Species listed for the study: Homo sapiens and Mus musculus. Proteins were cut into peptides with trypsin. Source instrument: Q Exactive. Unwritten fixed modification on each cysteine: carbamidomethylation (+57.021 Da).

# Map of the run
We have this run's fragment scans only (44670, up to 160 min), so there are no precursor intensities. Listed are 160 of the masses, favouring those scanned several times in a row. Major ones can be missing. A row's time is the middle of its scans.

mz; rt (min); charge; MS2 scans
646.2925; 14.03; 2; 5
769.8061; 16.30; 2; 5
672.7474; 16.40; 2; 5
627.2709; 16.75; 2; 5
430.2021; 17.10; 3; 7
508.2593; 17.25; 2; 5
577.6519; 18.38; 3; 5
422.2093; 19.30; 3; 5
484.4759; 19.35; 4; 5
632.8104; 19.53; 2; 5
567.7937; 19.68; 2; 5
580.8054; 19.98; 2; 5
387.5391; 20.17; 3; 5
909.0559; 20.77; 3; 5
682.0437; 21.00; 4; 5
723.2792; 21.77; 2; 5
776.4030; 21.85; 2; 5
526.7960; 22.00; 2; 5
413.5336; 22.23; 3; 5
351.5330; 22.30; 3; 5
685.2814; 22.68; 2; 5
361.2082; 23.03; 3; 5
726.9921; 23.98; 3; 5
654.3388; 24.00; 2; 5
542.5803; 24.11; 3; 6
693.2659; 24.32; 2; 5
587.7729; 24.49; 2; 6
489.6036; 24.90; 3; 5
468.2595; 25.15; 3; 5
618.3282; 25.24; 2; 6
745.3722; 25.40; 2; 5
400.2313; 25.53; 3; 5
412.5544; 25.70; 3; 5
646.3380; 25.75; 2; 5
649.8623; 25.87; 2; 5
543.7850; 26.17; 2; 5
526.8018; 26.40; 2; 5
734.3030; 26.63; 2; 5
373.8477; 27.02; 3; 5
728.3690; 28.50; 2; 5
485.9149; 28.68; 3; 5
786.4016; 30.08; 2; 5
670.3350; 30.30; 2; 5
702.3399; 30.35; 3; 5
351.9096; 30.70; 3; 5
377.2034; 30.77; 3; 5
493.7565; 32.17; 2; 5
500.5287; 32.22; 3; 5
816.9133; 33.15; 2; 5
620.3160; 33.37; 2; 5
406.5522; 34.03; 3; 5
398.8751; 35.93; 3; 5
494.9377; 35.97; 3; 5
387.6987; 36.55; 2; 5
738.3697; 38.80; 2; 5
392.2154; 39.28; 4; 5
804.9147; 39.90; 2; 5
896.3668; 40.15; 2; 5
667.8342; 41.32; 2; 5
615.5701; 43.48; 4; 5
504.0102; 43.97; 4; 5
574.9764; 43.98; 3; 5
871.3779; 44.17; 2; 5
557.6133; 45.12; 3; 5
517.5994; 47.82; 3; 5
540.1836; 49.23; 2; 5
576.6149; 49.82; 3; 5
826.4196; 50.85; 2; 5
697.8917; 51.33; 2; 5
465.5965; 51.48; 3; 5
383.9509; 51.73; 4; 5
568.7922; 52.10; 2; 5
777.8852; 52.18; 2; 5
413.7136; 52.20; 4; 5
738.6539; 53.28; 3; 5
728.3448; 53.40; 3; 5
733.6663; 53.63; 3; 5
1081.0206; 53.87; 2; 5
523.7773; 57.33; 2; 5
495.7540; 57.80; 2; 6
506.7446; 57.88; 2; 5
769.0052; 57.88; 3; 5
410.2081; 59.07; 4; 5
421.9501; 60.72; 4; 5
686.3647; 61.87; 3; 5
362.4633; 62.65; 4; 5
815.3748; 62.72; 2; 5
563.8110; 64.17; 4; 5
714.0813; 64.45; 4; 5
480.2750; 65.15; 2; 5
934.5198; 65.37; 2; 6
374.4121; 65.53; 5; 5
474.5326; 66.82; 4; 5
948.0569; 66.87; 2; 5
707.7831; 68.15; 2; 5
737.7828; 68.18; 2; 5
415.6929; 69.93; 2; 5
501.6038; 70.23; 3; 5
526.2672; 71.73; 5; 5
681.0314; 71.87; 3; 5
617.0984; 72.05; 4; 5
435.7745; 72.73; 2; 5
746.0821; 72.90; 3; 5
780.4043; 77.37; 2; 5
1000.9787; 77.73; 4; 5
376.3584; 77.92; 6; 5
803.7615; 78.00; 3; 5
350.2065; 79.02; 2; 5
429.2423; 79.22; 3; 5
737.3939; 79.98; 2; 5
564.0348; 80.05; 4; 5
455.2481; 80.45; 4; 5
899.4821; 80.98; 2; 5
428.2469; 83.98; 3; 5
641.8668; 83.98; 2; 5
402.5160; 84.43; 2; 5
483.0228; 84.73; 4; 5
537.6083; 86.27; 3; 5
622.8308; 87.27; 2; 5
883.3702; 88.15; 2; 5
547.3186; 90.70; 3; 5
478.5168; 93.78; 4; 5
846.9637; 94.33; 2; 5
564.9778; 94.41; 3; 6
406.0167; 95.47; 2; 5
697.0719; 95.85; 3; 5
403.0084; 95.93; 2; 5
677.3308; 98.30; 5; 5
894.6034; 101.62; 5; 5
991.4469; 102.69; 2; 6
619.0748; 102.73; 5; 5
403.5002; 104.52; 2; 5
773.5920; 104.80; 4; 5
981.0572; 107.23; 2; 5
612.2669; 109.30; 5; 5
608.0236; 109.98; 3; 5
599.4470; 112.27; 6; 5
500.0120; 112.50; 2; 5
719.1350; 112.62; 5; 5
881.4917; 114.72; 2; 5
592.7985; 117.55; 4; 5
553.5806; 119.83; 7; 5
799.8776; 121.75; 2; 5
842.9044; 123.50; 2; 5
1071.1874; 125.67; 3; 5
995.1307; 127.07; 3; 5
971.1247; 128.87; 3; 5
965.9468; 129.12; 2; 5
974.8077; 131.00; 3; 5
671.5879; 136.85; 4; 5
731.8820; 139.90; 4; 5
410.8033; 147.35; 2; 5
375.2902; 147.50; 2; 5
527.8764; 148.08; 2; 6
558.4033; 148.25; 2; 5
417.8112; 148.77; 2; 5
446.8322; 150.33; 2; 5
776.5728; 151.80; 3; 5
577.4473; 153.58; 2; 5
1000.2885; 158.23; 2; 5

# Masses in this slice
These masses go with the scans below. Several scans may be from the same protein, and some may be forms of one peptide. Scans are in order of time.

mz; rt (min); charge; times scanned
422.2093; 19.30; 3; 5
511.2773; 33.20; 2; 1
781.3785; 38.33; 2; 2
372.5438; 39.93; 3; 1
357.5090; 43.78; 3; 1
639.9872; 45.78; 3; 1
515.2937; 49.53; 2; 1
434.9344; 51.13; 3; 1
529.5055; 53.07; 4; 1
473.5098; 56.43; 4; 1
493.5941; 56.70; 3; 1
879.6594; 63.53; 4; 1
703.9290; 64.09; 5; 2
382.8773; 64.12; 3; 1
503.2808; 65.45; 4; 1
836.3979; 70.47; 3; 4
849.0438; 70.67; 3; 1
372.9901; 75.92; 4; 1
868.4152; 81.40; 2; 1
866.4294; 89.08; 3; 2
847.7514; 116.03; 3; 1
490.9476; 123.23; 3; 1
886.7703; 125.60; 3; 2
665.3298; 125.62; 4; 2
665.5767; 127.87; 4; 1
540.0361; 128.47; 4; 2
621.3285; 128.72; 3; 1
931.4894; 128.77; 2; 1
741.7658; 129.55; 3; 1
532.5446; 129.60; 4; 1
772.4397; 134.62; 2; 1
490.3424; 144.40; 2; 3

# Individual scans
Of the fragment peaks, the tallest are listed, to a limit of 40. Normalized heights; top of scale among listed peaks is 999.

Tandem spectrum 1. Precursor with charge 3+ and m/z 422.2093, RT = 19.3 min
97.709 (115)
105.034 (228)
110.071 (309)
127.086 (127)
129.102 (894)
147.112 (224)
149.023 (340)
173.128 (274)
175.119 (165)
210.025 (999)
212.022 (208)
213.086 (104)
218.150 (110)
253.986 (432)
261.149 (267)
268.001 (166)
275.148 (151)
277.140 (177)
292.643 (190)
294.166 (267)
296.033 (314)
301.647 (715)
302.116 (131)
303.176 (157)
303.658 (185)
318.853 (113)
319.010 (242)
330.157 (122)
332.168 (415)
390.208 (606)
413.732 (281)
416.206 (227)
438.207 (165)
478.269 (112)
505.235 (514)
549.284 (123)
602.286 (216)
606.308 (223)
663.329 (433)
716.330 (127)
Top candidate: HRPSAGGPDSAGR
Conf.: confident
Source protein: 1-phosphatidylinositol 4,5-bisphosphate phosphodiesterase beta-3 (PLCB3, Q01970)
Assignments: imm. H = 110.071, y1 = 175.119, int(PD) = 213.086, b5^2 = 275.148, b2-NH3 = 277.140, y6-H2O^2 = 292.643, b2 = 294.166, y6^2 = 301.647, y3 = 303.176, b6^2 = 303.658, y7^2 = 330.157, b7^2 = 332.168, y4 = 390.208, precursor-H2O^3 = 416.206, b9^2 = 438.207, y5 = 505.235, b5 = 549.284, y6 = 602.286, b6 = 606.308, b7 = 663.329, y8 = 716.330

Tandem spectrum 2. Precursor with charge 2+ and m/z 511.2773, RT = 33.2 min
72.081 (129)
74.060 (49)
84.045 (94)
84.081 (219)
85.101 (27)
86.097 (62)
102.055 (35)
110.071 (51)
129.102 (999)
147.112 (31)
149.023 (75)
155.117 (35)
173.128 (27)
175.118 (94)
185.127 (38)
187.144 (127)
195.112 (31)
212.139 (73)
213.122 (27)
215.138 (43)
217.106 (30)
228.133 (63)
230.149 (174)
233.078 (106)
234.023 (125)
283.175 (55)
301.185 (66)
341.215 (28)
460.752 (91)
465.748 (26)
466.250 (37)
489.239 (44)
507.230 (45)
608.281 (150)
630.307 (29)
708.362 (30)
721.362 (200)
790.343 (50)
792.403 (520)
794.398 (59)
Top candidate: TKALTNMSR
Conf.: confident
Source protein: Polymerase delta-interacting protein 3 (POLDIP3, Q9BY77)
Assignments: a1 = 74.060, imm. K-NH3 = 84.081, imm. L/I = 86.097, y1 = 175.118, b2-H2O = 212.139, b2-NH3 = 213.122, b2 = 230.149, b3-H2O = 283.175, b3 = 301.185, y8^2 = 460.752, y4 = 507.230, y5 = 608.281, y6 = 721.362, y7 = 792.403

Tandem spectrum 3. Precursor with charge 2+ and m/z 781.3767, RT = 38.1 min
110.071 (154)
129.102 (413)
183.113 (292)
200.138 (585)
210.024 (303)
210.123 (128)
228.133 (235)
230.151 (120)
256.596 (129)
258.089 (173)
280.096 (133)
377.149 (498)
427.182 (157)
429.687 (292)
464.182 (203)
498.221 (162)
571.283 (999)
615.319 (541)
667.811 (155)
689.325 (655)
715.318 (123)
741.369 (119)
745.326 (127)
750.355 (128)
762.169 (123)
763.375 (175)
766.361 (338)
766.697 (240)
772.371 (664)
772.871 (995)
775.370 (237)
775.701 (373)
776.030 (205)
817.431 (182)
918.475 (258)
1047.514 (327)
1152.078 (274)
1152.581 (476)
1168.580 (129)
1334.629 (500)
Top candidate: QVTDAETKPKSPCT
Conf.: confident
Source protein: Mitotic checkpoint protein BUB3 (BUB3, O43684)
Assignments: a2 = 200.138, b2-H2O = 210.123, b2 = 228.133, int(TK) = 230.151, int(PC) = 258.089, y2 = 280.096, y3 = 377.149, b4-NH3 = 427.182, y4 = 464.182, b5-NH3 = 498.221, y12^2 = 667.811, y6 = 689.325, b7 = 745.326, precursor-H2O^2 = 772.371, precursor-NH3^2 = 772.871, y7 = 817.431, y8 = 918.475, y9 = 1047.514, b11-NH3 = 1168.580, y12 = 1334.629

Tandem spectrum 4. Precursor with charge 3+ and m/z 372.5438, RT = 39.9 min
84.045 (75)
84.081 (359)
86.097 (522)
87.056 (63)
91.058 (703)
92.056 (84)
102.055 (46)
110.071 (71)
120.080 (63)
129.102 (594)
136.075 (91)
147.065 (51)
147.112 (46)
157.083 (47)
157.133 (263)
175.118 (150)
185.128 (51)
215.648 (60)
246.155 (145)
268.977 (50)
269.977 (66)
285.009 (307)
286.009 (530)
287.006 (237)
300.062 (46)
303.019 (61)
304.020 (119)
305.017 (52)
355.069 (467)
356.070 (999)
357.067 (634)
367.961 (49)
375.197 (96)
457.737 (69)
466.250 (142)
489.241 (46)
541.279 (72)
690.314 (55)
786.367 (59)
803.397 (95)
Top candidate: ALKLNSNEAR
Conf.: confident
Source protein: DNA-dependent protein kinase catalytic subunit (PRKDC, P78527)
Assignments: imm. E-H2O = 84.045, imm. K-NH3 = 84.081, imm. L/I = 86.097, imm. N = 87.056, imm. E = 102.055, a2 = 157.133, y1 = 175.118, b2 = 185.128, y2 = 246.155, y3 = 375.197, y8-NH3^2 = 457.737, y8^2 = 466.250, y4 = 489.241, y6 = 690.314, y7-NH3 = 786.367, y7 = 803.397

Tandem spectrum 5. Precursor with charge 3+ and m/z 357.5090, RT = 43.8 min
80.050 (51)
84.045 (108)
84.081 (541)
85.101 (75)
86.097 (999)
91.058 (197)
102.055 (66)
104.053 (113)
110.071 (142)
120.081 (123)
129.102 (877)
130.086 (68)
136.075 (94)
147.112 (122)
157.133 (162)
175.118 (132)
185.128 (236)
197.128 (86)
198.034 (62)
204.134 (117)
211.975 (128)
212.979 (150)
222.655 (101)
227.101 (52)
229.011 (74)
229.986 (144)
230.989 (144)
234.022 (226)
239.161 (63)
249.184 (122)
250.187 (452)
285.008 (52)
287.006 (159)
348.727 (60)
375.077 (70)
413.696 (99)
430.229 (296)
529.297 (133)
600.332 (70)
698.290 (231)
Top candidate: LMKAYCER
Conf.: likely
Competing matches: PEDERAPEK (unlikely)
Source protein: Small ubiquitin-related modifier 3 (SUMO3, P55854) (or a close relative), if the peptide is right
Assignments under the best match: imm. E-H2O = 84.045, imm. K-NH3 = 84.081, imm. L/I = 86.097, imm. E = 102.055, imm. M = 104.053, imm. Y = 136.075, y1 = 175.118, y6^2 = 413.696, y5 = 698.290

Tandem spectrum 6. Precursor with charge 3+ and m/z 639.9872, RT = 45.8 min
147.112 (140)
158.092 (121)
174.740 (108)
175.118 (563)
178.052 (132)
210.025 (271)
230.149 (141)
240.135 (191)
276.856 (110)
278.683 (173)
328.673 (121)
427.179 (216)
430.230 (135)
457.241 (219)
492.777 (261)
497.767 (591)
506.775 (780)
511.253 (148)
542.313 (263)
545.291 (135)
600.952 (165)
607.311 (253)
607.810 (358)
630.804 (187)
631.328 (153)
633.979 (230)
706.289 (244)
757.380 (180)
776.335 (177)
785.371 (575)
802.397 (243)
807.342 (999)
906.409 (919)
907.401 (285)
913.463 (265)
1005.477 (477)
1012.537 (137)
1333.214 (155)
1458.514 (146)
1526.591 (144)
Top candidate: LREEQEKVVTNCQER
Conf.: confident
Source protein: Unconventional prefoldin RPB5 interactor 1 (URI1, O94763)
Assignments: y1-NH3 = 158.092, y1 = 175.118, b5^2 = 328.673, b7^2 = 457.241, b8-H2O^2 = 497.767, b8^2 = 506.775, b4-NH3 = 511.253, precursor-H2O^3 = 633.979, y5 = 706.289, a6 = 757.380, b6 = 785.371, y6 = 807.342, y7 = 906.409, b7 = 913.463, y8 = 1005.477, b8 = 1012.537

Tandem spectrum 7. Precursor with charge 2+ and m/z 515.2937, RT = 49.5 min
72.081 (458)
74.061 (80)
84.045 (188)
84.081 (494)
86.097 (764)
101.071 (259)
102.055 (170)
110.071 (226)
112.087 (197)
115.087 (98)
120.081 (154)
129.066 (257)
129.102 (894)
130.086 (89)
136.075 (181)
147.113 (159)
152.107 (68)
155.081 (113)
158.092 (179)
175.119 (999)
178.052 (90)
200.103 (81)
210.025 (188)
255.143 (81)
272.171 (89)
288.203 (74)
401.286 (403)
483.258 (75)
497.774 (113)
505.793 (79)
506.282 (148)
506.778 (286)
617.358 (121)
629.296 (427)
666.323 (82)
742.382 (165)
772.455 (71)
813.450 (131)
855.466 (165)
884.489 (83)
Top candidate: GAAGRTDLLR
Conf.: confident
Source protein: DNA-dependent protein kinase catalytic subunit (PRKDC, P78527)
Assignments: imm. T = 74.061, imm. L/I = 86.097, a2 = 101.071, imm. R-NH3 = 112.087, b2 = 129.066, y1-NH3 = 158.092, y1 = 175.119, b3 = 200.103, y2 = 288.203, y3 = 401.286, precursor-H2O^2 = 506.282, precursor-NH3^2 = 506.778, y5 = 617.358, b7 = 629.296, b8 = 742.382, y7-NH3 = 813.450, b9 = 855.466, y8-NH3 = 884.489

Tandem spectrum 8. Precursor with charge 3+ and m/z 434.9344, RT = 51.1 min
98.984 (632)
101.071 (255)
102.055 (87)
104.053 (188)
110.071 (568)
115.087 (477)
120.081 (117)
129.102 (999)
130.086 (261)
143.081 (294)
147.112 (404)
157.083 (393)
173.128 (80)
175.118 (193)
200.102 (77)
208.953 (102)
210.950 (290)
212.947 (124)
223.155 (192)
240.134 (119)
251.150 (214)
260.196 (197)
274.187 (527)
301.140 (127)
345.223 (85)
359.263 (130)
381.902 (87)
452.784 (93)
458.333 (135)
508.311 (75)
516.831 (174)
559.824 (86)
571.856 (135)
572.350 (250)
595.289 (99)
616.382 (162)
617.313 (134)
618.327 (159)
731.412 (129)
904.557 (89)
Top candidate: AAQKGFNKVVLK
Conf.: confident
Source protein: DNA-dependent protein kinase catalytic subunit (PRKDC, P78527)
Assignments: imm. Q = 101.071, a2 = 115.087, imm. F = 120.081, y1-H2O = 129.102, y1-NH3 = 130.086, b2 = 143.081, y1 = 147.112, y2 = 260.196, y3 = 359.263, y8^2 = 452.784, y4 = 458.333, y9^2 = 516.831, y10-NH3^2 = 572.350, y11^2 = 616.382, y8 = 904.557

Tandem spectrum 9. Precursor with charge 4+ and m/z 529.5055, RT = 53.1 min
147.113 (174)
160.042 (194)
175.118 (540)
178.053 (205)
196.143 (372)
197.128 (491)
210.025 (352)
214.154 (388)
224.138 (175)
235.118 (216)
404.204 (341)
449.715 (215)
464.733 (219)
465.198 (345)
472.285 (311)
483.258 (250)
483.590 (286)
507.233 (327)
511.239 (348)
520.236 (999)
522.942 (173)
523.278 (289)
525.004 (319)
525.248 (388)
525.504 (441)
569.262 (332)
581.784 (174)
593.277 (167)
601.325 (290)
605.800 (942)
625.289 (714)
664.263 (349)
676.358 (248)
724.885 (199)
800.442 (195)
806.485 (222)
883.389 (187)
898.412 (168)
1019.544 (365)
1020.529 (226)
Top candidate: QLPAHDQDPSKCHELSPR
Conf.: probable
Source protein: Testin (TES, Q9UGI8)
Assignments: y1 = 175.118, a2 = 214.154, b2-H2O = 224.138, y10^3 = 404.204, y7^2 = 449.715, y4 = 472.285, precursor-H2O^4 = 525.004, precursor-NH3^4 = 525.248, precursor-NH3^4 M+1 = 525.504, y14^3 = 569.262, y5 = 601.325, y10^2 = 605.800, y16^3 = 625.289, int(PAHDQD) = 664.263, y7 = 898.412

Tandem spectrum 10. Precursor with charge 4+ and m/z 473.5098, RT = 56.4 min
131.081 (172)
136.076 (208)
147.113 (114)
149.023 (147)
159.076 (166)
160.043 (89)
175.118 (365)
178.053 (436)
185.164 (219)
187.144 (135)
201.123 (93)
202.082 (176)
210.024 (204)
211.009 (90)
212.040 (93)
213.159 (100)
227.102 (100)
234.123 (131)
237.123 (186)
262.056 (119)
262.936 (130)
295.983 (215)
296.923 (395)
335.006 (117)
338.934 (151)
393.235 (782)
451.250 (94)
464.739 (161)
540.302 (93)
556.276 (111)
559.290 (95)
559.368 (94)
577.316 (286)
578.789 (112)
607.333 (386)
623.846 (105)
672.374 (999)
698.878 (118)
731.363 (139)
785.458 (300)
Top candidate: ASNFKPFAKDPEKQKR
Conf.: confident
Source protein: G patch domain-containing protein 1 (GPATCH1, Q9BRR8)
Assignments: a2 = 131.081, b2 = 159.076, y1 = 175.118, int(SN) = 202.082, int(PE) = 227.102, y6^2 = 393.235, y13^3 = 540.302, int(PFAKD) = 559.290, y4 = 559.368, y15^3 = 607.333, y10^2 = 623.846, y11^2 = 672.374, y6 = 785.458

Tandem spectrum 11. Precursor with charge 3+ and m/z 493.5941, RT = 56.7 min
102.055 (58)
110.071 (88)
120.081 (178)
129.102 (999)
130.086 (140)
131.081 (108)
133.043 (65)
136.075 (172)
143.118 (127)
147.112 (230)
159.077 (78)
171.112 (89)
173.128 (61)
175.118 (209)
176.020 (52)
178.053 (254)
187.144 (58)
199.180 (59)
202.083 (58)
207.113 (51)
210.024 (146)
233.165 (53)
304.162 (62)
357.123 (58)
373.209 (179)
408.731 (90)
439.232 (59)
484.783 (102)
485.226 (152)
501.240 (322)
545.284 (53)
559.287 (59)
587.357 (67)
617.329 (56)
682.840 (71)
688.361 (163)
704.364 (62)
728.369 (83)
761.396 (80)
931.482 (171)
Top candidate: ASNFKPFAKDPEK
Conf.: probable
Source protein: G patch domain-containing protein 1 (GPATCH1, Q9BRR8)
Assignments: imm. E = 102.055, imm. F = 120.081, y1-H2O = 129.102, y1-NH3 = 130.086, a2 = 131.081, y1 = 147.112, b2 = 159.077, y3 = 373.209, int(PFAKD) = 559.287, y12^2 = 704.364, y8 = 931.482

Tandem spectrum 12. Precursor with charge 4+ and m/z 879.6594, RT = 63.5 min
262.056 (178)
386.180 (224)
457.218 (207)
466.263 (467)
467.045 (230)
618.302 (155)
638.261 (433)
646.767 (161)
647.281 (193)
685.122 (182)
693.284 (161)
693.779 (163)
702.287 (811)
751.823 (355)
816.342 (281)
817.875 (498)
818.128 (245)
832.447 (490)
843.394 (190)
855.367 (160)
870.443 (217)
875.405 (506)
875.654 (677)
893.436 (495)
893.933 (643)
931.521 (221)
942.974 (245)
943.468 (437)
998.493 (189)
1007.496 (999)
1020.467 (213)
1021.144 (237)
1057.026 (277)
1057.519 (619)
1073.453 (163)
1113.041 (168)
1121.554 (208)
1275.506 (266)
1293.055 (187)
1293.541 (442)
Top candidate: FTHAKEEDDSDQVEVPRDQENDVGDKQSAVK
Conf.: probable
Source protein: G patch domain-containing protein 1 (GPATCH1, Q9BRR8)
Assignments: b3 = 386.180, b4 = 457.218, y9^2 = 466.263, b11^2 = 638.261, b12-H2O^2 = 693.284, b12-NH3^2 = 693.779, b12^2 = 702.287, b13^2 = 751.823, b14^2 = 816.342, y8 = 832.447, b7 = 843.394, precursor-NH3^4 = 875.405, precursor-NH3^4 M+1 = 875.654, y16^2 = 893.436, y16^2 M+1 = 893.933, y9 = 931.521, y17^2 = 942.974, y17^2 M+1 = 943.468, y18-H2O^2 = 998.493, y18^2 = 1007.496, y27^3 = 1020.467, y19^2 = 1057.026, y19^2 M+1 = 1057.519, b9 = 1073.453, b11 = 1275.506, b22^2 = 1293.055

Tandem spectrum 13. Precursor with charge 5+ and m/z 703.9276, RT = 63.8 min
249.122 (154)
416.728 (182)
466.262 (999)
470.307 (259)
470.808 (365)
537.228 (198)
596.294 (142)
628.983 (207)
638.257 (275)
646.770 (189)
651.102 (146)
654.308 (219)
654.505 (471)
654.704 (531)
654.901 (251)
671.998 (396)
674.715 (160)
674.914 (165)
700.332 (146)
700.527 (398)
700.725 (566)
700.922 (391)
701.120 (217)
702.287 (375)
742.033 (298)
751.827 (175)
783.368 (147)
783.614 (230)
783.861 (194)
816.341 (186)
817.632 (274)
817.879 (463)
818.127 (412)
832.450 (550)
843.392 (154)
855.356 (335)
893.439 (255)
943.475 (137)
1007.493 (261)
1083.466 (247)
Same neutral mass as scan 12, at another charge and at about the same time. Recurring here: that scan's b11^2, b12^2, b13^2, b14^2, y8, y9^2, y16^2 and y18^2.
Top candidate: FTHAKEEDDSDQVEVPRDQENDVGDKQSAVK
Conf.: probable
Source protein: G patch domain-containing protein 1 (GPATCH1, Q9BRR8)
Assignments: b2 = 249.122, y8^2 = 416.728, y9^2 = 466.262, b9^2 = 537.228, y17^3 = 628.983, b11^2 = 638.257, y29^5 = 654.308, y29^5 M+1 = 654.505, y29^5 M+2 = 654.704, y29^5 M+3 = 654.901, y18^3 = 671.998, precursor-NH3^5 = 700.527, precursor-NH3^5 M+1 = 700.725, precursor-NH3^5 M+2 = 700.922, precursor-NH3^5 M+3 = 701.120, b12^2 = 702.287, b13^2 = 751.827, b14^2 = 816.341, y8 = 832.450, b7 = 843.392, y16^2 = 893.439, y18^2 = 1007.493

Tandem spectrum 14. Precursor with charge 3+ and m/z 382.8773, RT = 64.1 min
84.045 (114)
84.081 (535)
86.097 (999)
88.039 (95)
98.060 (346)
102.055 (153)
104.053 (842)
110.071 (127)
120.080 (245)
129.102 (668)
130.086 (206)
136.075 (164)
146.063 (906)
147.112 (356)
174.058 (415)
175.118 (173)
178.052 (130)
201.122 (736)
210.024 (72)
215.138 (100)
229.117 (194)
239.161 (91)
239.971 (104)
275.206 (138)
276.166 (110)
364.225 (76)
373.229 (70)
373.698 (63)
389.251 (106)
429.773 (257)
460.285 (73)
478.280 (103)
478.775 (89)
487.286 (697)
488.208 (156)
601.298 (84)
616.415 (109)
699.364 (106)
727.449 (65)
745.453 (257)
Top candidate: (ac)-MDLENKVKK
Conf.: confident
Source protein: Testin (TES, Q9UGI8)
Assignments: imm. E-H2O = 84.045, imm. K-NH3 = 84.081, imm. L/I = 86.097, imm. D = 88.039, imm. E = 102.055, imm. M = 104.053, y1-H2O = 129.102, y1-NH3 = 130.086, a1 = 146.063, y1 = 147.112, b1 = 174.058, int(DL-CO) = 201.122, int(DL) = 229.117, y2 = 275.206, y6-H2O^2 = 364.225, y6^2 = 373.229, y7^2 = 429.773, y8-H2O^2 = 478.280, y8-NH3^2 = 478.775, y8^2 = 487.286, y5 = 616.415, y6-H2O = 727.449, y6 = 745.453

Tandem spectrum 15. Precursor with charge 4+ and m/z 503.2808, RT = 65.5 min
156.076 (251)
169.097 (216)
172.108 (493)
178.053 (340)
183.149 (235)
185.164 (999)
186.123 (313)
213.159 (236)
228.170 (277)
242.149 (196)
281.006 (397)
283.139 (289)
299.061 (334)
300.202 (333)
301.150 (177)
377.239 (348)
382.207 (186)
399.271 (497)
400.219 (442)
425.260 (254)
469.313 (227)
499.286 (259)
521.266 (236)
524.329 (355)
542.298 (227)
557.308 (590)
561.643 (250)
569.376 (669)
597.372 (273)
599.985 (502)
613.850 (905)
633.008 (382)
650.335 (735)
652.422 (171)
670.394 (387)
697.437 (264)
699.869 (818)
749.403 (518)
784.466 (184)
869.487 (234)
Top candidate: IVDGKVVSETNDTKVLRH
Conf.: confident
Source protein: Keratin, type I cytoskeletal 18 (KRT18, P05783) (or a close relative)
Assignments: y1 = 156.076, a2 = 185.164, int(GK) = 186.123, b2 = 213.159, int(KV) = 228.170, int(DGK) = 301.150, y6^2 = 377.239, int(VDGK) = 400.219, y3 = 425.260, y4 = 524.329, y9^2 = 542.298, y15^3 = 561.643, y16^3 = 599.985, y17^3 = 633.008, y11^2 = 650.335, y5 = 652.422, y12^2 = 699.869, y13^2 = 749.403

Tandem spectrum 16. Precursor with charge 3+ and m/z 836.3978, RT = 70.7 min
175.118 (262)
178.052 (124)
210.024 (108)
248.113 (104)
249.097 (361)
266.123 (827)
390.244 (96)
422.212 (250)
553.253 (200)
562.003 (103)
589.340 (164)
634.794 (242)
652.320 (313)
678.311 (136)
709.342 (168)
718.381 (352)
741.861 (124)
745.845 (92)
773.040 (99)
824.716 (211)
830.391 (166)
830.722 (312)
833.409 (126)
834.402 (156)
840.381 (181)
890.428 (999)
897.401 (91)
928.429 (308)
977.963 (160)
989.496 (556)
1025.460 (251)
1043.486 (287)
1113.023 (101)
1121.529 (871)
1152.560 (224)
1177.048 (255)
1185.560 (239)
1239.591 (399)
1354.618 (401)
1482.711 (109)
Top candidate: HQGVMVGMGQKDSYVGDEAQSKR
Conf.: confident
Source protein: Actin, cytoplasmic 2 (ACTG1, P63261) (or a close relative)
Assignments: y1 = 175.118, b2-H2O = 248.113, b2-NH3 = 249.097, b2 = 266.123, y3 = 390.244, b4 = 422.212, b5 = 553.253, y5 = 589.340, b12^2 = 634.794, b6 = 652.320, b13^2 = 678.311, b7 = 709.342, y6 = 718.381, y13^2 = 741.861, precursor-H2O^3 = 830.391, precursor-NH3^3 = 830.722, y7 = 833.409, y15^2 = 834.402, b8 = 840.381, y8 = 890.428, b9 = 897.401, y17^2 = 928.429, y18^2 = 977.963, y9 = 989.496, b10 = 1025.460, y19^2 = 1043.486, y21-NH3^2 = 1113.023, y21^2 = 1121.529, y10 = 1152.560, y22-NH3^2 = 1177.048, y22^2 = 1185.560, y11 = 1239.591, y12 = 1354.618, y13 = 1482.711

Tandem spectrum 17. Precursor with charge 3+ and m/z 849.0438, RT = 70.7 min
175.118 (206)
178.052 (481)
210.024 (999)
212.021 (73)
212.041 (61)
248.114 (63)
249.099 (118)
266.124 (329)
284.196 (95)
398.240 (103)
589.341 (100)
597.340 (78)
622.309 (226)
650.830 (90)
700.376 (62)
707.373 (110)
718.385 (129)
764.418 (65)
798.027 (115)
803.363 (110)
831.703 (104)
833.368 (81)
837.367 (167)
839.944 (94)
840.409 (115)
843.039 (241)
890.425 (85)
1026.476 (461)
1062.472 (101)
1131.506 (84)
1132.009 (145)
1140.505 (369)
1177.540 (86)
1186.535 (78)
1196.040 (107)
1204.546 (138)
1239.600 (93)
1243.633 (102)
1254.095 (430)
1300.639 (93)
Top candidate: HQGVMVGMGQKDSYVGDEAQSKR plus a calcium ion in place of two protons (+37.947 Da), site not determined
Conf.: possible
Source protein: Actin, cytoplasmic 2 (ACTG1, P63261) (or a close relative), if the peptide is right
Assignments: y1 = 175.118, b2-H2O = 248.114, b2-NH3 = 249.099, b2 = 266.124, y5 = 589.341, y6-H2O = 700.376, y6 = 718.385, y22^3 = 803.363, precursor-H2O^3 = 843.039, y8 = 890.425, y19^2 = 1062.472, y21-H2O^2 = 1131.506, y21-NH3^2 = 1132.009, y21^2 = 1140.505, y22^2 = 1204.546, y11 = 1239.600

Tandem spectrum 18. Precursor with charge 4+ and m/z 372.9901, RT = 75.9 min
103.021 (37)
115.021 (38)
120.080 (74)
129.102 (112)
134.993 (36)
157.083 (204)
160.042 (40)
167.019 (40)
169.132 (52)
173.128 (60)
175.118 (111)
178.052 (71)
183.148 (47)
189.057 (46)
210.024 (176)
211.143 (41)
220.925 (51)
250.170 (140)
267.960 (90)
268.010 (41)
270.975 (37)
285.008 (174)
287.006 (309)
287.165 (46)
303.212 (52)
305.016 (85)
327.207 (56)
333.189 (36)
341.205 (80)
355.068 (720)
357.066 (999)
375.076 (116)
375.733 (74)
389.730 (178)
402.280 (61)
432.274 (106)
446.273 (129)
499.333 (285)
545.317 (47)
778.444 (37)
Top candidate: RKGPELPLVPVKR
Conf.: confident
Source protein: U5 small nuclear ribonucleoprotein 40 kDa protein (SNRNP40, Q96DI7)
Assignments: y1 = 175.118, y4^2 = 250.170, y2 = 303.212, b6^2 = 341.205, b7^2 = 389.730, y3 = 402.280, b8^2 = 446.273, y4 = 499.333, b7 = 778.444

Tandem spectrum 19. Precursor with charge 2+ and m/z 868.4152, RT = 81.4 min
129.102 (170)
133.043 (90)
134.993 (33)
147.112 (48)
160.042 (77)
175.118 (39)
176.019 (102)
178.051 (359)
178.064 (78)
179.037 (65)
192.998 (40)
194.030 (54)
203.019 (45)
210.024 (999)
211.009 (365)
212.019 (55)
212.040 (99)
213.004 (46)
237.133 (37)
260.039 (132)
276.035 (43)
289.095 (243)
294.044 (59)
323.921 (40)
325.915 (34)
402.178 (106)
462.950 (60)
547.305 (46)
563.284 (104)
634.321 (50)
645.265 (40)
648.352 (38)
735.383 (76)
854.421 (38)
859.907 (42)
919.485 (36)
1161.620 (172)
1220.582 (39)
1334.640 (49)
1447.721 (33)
Top candidate: QCLNETLEEVEMLK
Conf.: probable
Source protein: Coiled-coil domain-containing protein 125 (CCDC125, Q86Z20)
Assignments: y1-H2O = 129.102, imm. C(cam) = 133.043, y1 = 147.112, b2 = 289.095, b3 = 402.178, b5 = 645.265, y11 = 1334.640, y12 = 1447.721

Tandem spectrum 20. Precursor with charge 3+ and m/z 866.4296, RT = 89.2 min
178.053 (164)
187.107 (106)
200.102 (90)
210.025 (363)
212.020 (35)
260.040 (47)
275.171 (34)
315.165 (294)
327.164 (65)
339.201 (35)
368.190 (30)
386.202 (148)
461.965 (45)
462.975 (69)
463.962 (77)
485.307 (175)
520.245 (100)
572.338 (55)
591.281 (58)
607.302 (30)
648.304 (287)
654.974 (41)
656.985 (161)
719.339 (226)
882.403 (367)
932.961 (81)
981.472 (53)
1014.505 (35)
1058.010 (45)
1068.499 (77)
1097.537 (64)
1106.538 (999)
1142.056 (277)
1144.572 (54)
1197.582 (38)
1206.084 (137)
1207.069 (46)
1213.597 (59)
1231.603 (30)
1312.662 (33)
Top candidate: SVQAPSYGARPVSSAASVYAGAGGSGSR
Conf.: probable
Source protein: Keratin, type I cytoskeletal 18 (KRT18, P05783) (or a close relative)
Assignments: b2 = 187.107, int(QA) = 200.102, b3 = 315.165, b4-H2O = 368.190, b4 = 386.202, y6 = 520.245, y7 = 591.281, y8 = 648.304, y9 = 719.339, y10 = 882.403, y21^2 = 932.961, y11 = 981.472, y23^2 = 1058.010, y12 = 1068.499, b11-NH3 = 1097.537, y24^2 = 1106.538, y25^2 = 1142.056, y26^2 = 1206.084

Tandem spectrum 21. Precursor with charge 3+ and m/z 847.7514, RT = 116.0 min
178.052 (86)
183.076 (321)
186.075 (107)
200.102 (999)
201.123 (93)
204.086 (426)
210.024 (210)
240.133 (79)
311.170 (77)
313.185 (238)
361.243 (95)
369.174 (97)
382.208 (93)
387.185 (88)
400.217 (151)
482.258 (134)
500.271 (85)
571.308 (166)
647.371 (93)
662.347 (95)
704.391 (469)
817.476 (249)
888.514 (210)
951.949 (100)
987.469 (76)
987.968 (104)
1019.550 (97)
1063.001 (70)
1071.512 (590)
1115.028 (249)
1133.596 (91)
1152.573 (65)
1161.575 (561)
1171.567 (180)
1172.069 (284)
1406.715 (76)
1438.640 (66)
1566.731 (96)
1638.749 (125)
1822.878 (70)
Top candidate: AQLSPAAAAGHCSWNMALGGGTATLK
Conf.: confident
Source protein: G patch domain-containing protein 1 (GPATCH1, Q9BRR8)
Assignments: b2-NH3 = 183.076, b2 = 200.102, int(LS) = 201.123, int(PAA) = 240.133, int(PAAA) = 311.170, b3 = 313.185, y3 = 361.243, b4-H2O = 382.208, b4 = 400.217, y7 = 647.371, y8 = 704.391, y9 = 817.476, y10 = 888.514, y19^2 = 951.949, y20^2 = 987.469, y20^2 M+1 = 987.968, y11 = 1019.550, y22-NH3^2 = 1063.001, y22^2 = 1071.512, y23^2 = 1115.028, y12 = 1133.596, y24^2 = 1171.567, y24^2 M+1 = 1172.069, y14 = 1406.715, y15 = 1566.731

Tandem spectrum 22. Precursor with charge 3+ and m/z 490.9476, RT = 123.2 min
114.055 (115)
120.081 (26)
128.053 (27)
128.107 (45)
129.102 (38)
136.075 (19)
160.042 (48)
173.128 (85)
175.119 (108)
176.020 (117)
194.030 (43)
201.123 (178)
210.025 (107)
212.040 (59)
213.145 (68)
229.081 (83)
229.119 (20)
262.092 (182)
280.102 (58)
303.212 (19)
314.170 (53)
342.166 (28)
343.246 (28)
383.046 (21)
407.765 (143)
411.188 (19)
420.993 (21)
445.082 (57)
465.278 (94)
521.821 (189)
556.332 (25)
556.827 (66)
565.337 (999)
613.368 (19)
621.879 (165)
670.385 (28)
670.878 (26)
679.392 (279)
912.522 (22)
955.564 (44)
Top candidate: (ac)-ADISLDELIRKR
Conf.: possible
Competing matches: (ac)-ADLSLDELIRKR (possible)
Source protein: Polymerase delta-interacting protein 3 (POLDIP3, Q9BY77)
Assignments under the best match: b1 = 114.055, int(IS-CO) = 173.128, y1 = 175.119, int(IS) = 201.123, b2 = 229.081, int(DI) = 229.119, y2 = 303.212, a3 = 314.170, b3 = 342.166, y5^2 = 343.246, y6^2 = 407.765, b4-H2O = 411.188, y7^2 = 465.278, y8^2 = 521.821, y9-H2O^2 = 556.332, y9-NH3^2 = 556.827, y9^2 = 565.337, y10-NH3^2 = 613.368, y10^2 = 621.879, y11-H2O^2 = 670.385, y11-NH3^2 = 670.878, y11^2 = 679.392, y7-NH3 = 912.522

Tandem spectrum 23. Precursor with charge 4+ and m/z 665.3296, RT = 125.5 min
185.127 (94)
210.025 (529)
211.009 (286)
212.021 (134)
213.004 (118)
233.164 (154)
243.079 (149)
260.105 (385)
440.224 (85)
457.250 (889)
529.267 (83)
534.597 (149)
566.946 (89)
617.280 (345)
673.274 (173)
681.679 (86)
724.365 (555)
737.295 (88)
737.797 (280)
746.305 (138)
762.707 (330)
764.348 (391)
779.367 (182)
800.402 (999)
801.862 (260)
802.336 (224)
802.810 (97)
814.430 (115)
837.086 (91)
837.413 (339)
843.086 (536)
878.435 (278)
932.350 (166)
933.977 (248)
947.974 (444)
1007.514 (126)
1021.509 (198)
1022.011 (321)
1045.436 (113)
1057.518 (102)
Top candidate: MQIDEREEFGPRLPPVFCPNAR
Conf.: probable
Source protein: G patch domain-containing protein 1 (GPATCH1, Q9BRR8)
Assignments: b2-NH3 = 243.079, b2 = 260.105, y4-NH3 = 440.224, y4 = 457.250, y9^2 = 529.267, b13^3 = 534.597, b14^3 = 566.946, y5 = 617.280, y18^3 = 724.365, y19^3 = 762.707, y6 = 764.348, y20^3 = 800.402, y14^2 = 814.430, y21^3 = 843.086, b16^2 = 947.974, b17^2 = 1021.509, b17^2 M+1 = 1022.011, y9 = 1057.518

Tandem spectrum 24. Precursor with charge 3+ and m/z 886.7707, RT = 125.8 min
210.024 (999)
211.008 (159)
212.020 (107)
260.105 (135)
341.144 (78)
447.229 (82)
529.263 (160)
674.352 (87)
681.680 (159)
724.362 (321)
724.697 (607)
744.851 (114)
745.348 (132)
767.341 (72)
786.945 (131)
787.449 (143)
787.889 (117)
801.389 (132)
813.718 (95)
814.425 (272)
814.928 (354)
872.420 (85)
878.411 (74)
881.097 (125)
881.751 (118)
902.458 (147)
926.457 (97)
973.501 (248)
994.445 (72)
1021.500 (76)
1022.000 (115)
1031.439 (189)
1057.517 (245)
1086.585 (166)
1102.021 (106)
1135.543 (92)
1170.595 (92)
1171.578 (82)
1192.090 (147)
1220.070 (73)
The same neutral mass as scan 23, in a different charge state and at about the same time. The peaks in common include scan 23's b2, b17^2, y9, y9^2 and y14^2.
Top candidate: MQIDEREEFGPRLPPVFCPNAR
Conf.: possible
Source protein: G patch domain-containing protein 1 (GPATCH1, Q9BRR8), if the peptide is right
Assignments: b2 = 260.105, y9^2 = 529.263, b12^2 = 744.851, b12^2 M+1 = 745.348, b13^2 = 801.389, y14^2 = 814.425, y14^2 M+1 = 814.928, precursor-NH3^3 = 881.097, b17^2 = 1021.500, b17^2 M+1 = 1022.000, b8 = 1031.439, y9 = 1057.517, y10 = 1170.595
Further peaks fit a co-eluting peptide: TSQEELLAEVVQGQSR (2+, m/z 887.46): y4 = 447.229, y6 = 674.352, y8 = 902.458, y9 = 973.501, y10 = 1086.585

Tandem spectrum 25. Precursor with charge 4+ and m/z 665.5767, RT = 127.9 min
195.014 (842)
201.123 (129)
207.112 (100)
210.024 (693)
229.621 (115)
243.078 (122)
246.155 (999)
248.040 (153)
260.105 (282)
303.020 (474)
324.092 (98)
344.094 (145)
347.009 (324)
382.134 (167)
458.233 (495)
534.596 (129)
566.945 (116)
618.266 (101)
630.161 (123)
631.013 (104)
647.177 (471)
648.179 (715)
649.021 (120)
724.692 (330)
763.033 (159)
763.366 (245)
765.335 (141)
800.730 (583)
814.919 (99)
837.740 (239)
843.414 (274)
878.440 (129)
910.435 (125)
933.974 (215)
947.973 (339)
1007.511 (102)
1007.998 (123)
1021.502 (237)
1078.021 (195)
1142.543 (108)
Against scan 23, the neutral mass is about 0.99 Da heavier. Shared peaks include scan 23's b2, b13^3, b14^3, b16^2 and b17^2. Shifted by that mass, divided by the ion's charge: scan 23's y4 to 458.233, y5 to 618.266, y6 to 765.335, y14^2 to 814.919, y18^3 to 724.692.
Top candidate: MQIDEREEFGPRLPPVFCPN(deam)AR
Conf.: confident
Source protein: G patch domain-containing protein 1 (GPATCH1, Q9BRR8)
Assignments: y4^2 = 229.621, b2-NH3 = 243.078, y2 = 246.155, b2 = 260.105, y4 = 458.233, b13^3 = 534.596, b14^3 = 566.945, y5 = 618.266, y18^3 = 724.692, y19^3 = 763.033, y19^3 M+1 = 763.366, y6 = 765.335, y20^3 = 800.730, y14^2 = 814.919, y21^3 = 843.414, b16^2 = 947.973, b17^2 = 1021.502, y18-NH3^2 = 1078.021

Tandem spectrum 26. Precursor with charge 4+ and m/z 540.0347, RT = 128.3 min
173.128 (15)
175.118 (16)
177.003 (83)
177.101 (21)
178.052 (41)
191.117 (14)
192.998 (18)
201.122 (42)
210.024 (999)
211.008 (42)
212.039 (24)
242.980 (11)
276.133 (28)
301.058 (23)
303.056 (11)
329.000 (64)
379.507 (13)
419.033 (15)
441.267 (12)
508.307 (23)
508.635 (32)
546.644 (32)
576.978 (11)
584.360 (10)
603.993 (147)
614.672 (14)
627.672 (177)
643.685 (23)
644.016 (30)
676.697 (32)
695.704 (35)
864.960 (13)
Top candidate: not identified

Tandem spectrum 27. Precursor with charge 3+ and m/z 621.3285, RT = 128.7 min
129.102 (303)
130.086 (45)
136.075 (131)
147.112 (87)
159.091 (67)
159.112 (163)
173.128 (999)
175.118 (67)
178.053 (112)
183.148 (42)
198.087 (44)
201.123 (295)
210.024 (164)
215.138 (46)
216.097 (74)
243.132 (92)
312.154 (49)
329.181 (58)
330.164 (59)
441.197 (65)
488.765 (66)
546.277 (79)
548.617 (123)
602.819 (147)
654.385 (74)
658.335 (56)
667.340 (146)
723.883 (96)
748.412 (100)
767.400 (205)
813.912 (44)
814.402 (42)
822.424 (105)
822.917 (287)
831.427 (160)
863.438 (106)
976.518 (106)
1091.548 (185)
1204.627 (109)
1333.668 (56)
Top candidate: TVQSLEIDLDSMRNLK
Conf.: confident
Source protein: Keratin, type I cytoskeletal 18 (KRT18, P05783) (or a close relative)
Assignments: y1-H2O = 129.102, y1-NH3 = 130.086, y1 = 147.112, a2 = 173.128, int(QS-H2O) = 198.087, b2 = 201.123, int(LE-CO) = 215.138, int(QS) = 216.097, int(LE) = 243.132, b3-NH3 = 312.154, b3 = 329.181, int(SLE) = 330.164, y8^2 = 488.765, y9^2 = 546.277, y10^2 = 602.819, b6 = 658.335, y11^2 = 667.340, y12^2 = 723.883, y6 = 748.412, y13^2 = 767.400, y14-H2O^2 = 822.424, y14-NH3^2 = 822.917, y14^2 = 831.427, y7 = 863.438, y8 = 976.518, y9 = 1091.548, y10 = 1204.627, y11 = 1333.668

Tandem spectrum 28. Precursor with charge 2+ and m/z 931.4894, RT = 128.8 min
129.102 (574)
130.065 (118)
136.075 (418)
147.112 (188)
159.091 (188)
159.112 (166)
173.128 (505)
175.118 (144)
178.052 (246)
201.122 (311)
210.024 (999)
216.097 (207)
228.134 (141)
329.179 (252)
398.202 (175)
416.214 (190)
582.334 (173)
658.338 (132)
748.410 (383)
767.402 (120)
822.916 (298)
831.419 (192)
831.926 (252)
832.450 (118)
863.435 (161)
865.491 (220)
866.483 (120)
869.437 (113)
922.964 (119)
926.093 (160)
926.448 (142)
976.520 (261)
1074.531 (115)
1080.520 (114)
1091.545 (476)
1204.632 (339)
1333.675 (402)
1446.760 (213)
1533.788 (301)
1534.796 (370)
Same neutral mass as scan 27, at another charge and at about the same time. Shared peaks include that scan's y6, y7, y8, y9, y10, y11, y13^2 and y14^2.
Top candidate: TVQSLEIDLDSMRNLK
Conf.: confident
Source protein: Keratin, type I cytoskeletal 18 (KRT18, P05783) (or a close relative)
Assignments: y1-H2O = 129.102, y1 = 147.112, a2 = 173.128, b2 = 201.122, int(QS) = 216.097, int(VQ) = 228.134, b3 = 329.179, b4-H2O = 398.202, b4 = 416.214, b6 = 658.338, y6 = 748.410, y13^2 = 767.402, y14-NH3^2 = 822.916, y14^2 = 831.419, y14^2 M+1 = 831.926, y7 = 863.435, precursor-NH3^2 = 922.964, y8 = 976.520, y9 = 1091.545, y10 = 1204.632, y11 = 1333.675, y12 = 1446.760, y13 = 1533.788, y13 M+1 = 1534.796

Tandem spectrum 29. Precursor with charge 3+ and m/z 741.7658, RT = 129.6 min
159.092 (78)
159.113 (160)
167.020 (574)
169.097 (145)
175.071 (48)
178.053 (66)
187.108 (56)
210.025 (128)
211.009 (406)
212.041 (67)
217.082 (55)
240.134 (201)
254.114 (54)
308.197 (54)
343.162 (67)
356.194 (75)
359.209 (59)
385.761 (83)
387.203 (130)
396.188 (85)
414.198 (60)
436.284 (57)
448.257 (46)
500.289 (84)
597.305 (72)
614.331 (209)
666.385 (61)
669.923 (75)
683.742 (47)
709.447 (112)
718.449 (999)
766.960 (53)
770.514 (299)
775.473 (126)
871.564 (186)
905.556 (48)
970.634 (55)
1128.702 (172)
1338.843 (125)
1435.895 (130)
Top candidate: SSPAAFINPPIGTVTPALKLTK
Conf.: probable
Source protein: Polymerase delta-interacting protein 3 (POLDIP3, Q9BY77)
Assignments: int(PA) = 169.097, b2 = 175.071, int(PAA) = 240.134, b3-H2O = 254.114, int(PPI) = 308.197, b4 = 343.162, y7^2 = 385.761, int(PAAF) = 387.203, b5-H2O = 396.188, b5 = 414.198, y8^2 = 436.284, int(PAAFI) = 500.289, int(PAAFIN) = 614.331, y13^2 = 669.923, y20^3 = 683.742, y14-H2O^2 = 709.447, y14^2 = 718.449, y15-NH3^2 = 766.960, y7 = 770.514, y15^2 = 775.473, y8 = 871.564, y17^2 = 905.556, y9 = 970.634, y11 = 1128.702, y13 = 1338.843, y14 = 1435.895

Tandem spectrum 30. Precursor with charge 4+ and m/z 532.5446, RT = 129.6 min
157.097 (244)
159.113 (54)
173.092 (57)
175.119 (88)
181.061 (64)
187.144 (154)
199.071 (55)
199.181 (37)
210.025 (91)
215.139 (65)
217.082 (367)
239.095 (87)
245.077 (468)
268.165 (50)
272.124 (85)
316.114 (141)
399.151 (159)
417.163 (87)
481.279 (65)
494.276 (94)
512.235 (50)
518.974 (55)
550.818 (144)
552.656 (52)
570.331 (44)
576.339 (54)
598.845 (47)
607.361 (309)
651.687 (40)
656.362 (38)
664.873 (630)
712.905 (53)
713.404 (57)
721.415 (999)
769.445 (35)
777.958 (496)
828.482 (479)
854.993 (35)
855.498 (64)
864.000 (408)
Top candidate: GVDEATIIDILTKRNNAQR
Conf.: confident
Source protein: Annexin A1 (ANXA1, P04083)
Assignments: b2 = 157.097, int(AT) = 173.092, y1 = 175.119, int(TI-CO) = 187.144, int(TI) = 215.139, int(DE-CO) = 217.082, int(DE) = 245.077, b3 = 272.124, int(DEA) = 316.114, int(DEAT) = 417.163, y12^3 = 481.279, y8^2 = 494.276, y13^3 = 518.974, y9^2 = 550.818, y14^3 = 552.656, y15^3 = 576.339, y10-NH3^2 = 598.845, y10^2 = 607.361, b18^3 = 651.687, y11-NH3^2 = 656.362, y11^2 = 664.873, y12-NH3^2 = 712.905, y12-NH3^2 M+1 = 713.404, y12^2 = 721.415, y13-NH3^2 = 769.445, y13^2 = 777.958, y14^2 = 828.482, y15-H2O^2 = 854.993, y15-H2O^2 M+1 = 855.498, y15^2 = 864.000

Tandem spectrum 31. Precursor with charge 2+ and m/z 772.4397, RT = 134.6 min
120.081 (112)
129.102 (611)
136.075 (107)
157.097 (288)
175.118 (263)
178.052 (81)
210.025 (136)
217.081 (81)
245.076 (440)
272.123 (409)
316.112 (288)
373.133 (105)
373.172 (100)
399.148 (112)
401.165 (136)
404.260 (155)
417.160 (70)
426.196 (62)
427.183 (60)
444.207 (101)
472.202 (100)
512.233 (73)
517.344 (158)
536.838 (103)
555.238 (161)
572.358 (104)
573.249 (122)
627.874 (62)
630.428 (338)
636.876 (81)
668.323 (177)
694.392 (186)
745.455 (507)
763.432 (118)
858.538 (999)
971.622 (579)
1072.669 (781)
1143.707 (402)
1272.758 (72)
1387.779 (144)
Compared with scan 30, the neutral mass is about 583.28 Da lighter. Recurring here: scan 30's b2, b3 and y1. Moved by the same mass, divided by the ion's charge: scan 30's y14^2 to 536.838 (y9^2 here), y15^2 to 572.358 (y10^2 here).
Top candidate: GVDEATIIDILTKR
Conf.: confident
Source protein: Annexin A1 (ANXA1, P04083)
Assignments: a2 = 129.102, b2 = 157.097, y1 = 175.118, int(DE-CO) = 217.081, int(DE) = 245.076, b3 = 272.123, int(DEA) = 316.112, a4 = 373.172, b4 = 401.165, y3 = 404.260, int(DEAT) = 417.160, a5 = 444.207, b5 = 472.202, y4 = 517.344, y9^2 = 536.838, b6-H2O = 555.238, y10^2 = 572.358, b6 = 573.249, y11-H2O^2 = 627.874, y5 = 630.428, y11^2 = 636.876, b7-H2O = 668.323, y12^2 = 694.392, y6 = 745.455, precursor-H2O^2 = 763.432, y7 = 858.538, y8 = 971.622, y9 = 1072.669, y10 = 1143.707, y11 = 1272.758, y12 = 1387.779

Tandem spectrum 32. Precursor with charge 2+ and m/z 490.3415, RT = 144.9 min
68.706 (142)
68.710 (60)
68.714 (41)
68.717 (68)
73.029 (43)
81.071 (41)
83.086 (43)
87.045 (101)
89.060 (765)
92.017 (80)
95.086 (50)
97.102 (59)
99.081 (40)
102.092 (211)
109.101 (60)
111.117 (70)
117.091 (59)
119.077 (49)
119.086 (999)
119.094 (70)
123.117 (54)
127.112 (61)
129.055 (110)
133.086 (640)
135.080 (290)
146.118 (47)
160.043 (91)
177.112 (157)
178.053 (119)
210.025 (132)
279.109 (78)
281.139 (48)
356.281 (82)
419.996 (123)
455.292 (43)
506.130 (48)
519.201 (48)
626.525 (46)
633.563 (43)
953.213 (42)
Top candidate: unknown

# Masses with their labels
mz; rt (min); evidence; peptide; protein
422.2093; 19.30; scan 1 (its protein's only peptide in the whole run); HRPSAGGPDSAGR; PLCB3 (rests on one peptide)
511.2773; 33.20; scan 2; TKALTNMSR; POLDIP3
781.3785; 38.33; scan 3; QVTDAETKPKSPCT; BUB3
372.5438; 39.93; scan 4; ALKLNSNEAR; PRKDC
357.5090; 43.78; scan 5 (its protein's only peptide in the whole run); LMKAYCER (uncertain); SUMO3 (or a close relative), if the peptide is right (rests on one peptide)
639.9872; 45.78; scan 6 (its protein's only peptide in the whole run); LREEQEKVVTNCQER; URI1 (rests on one peptide)
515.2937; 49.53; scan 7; GAAGRTDLLR; PRKDC
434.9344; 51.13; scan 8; AAQKGFNKVVLK; PRKDC
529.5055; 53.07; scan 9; QLPAHDQDPSKCHELSPR; TES
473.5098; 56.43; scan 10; ASNFKPFAKDPEKQKR; GPATCH1
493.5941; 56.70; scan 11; ASNFKPFAKDPEK; GPATCH1
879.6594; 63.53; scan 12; FTHAKEEDDSDQVEVPRDQENDVGDKQSAVK; GPATCH1
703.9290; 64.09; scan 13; FTHAKEEDDSDQVEVPRDQENDVGDKQSAVK; GPATCH1
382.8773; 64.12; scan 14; (ac)-MDLENKVKK; TES
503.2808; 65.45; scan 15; IVDGKVVSETNDTKVLRH; KRT18 (or a close relative)
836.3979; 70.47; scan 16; HQGVMVGMGQKDSYVGDEAQSKR; ACTG1 (or a close relative)
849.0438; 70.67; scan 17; HQGVMVGMGQKDSYVGDEAQSKR and a calcium ion in place of two protons (+37.947 Da), position not fixed by the fragments (only a guess); ACTG1 (or a close relative), if the peptide is right
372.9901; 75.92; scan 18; RKGPELPLVPVKR; SNRNP40
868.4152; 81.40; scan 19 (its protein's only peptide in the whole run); QCLNETLEEVEMLK; CCDC125 (rests on one peptide)
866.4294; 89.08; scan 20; SVQAPSYGARPVSSAASVYAGAGGSGSR; KRT18 (or a close relative)
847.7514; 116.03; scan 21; AQLSPAAAAGHCSWNMALGGGTATLK; GPATCH1
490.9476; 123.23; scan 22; (ac)-ADISLDELIRKR (I or L uncertain); POLDIP3
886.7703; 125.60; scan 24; MQIDEREEFGPRLPPVFCPNAR (uncertain); GPATCH1, if the peptide is right
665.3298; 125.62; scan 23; MQIDEREEFGPRLPPVFCPNAR; GPATCH1
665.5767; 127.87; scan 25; MQIDEREEFGPRLPPVFCPN(deam)AR; GPATCH1
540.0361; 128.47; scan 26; unknown; -
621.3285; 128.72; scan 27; TVQSLEIDLDSMRNLK; KRT18 (or a close relative)
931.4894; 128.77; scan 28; TVQSLEIDLDSMRNLK; KRT18 (or a close relative)
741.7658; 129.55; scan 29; SSPAAFINPPIGTVTPALKLTK; POLDIP3
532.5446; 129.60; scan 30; GVDEATIIDILTKRNNAQR; ANXA1
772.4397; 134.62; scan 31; GVDEATIIDILTKR; ANXA1
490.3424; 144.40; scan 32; unknown; -

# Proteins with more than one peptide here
- Scans 2, 22 and 29: 3 peptides of Polymerase delta-interacting protein 3 (POLDIP3, Q9BY77). These scans cover residues 2-13, 126-147 and 247-255 of its 421 residues.
- Scans 4, 7 and 8: 3 peptides of DNA-dependent protein kinase catalytic subunit (PRKDC, P78527). These scans cover residues 821-832, 2718-2727 and 3453-3462 of its 4128 residues.
- Scans 9 and 14: 2 peptides of Testin (TES, Q9UGI8). These scans cover residues 1-9 and 153-170 of its 421 residues.
- Scans 10, 11, 12, 13, 21, 23 and 25: 5 peptides of G patch domain-containing protein 1 (GPATCH1, Q9BRR8). These scans cover residues 474-515, 569-599 and 822-843 of its 931 residues. Scan 24 may belong here too.
- Scans 15, 20, 27 and 28: 3 peptides of Keratin, type I cytoskeletal 18 (KRT18, P05783). These scans cover residues 18-45, 302-317 and 413-430 of its 430 residues.
- Scans 30 and 31: 2 peptides of Annexin A1 (ANXA1, P04083). These scans cover residues 59-77 of its 346 residues.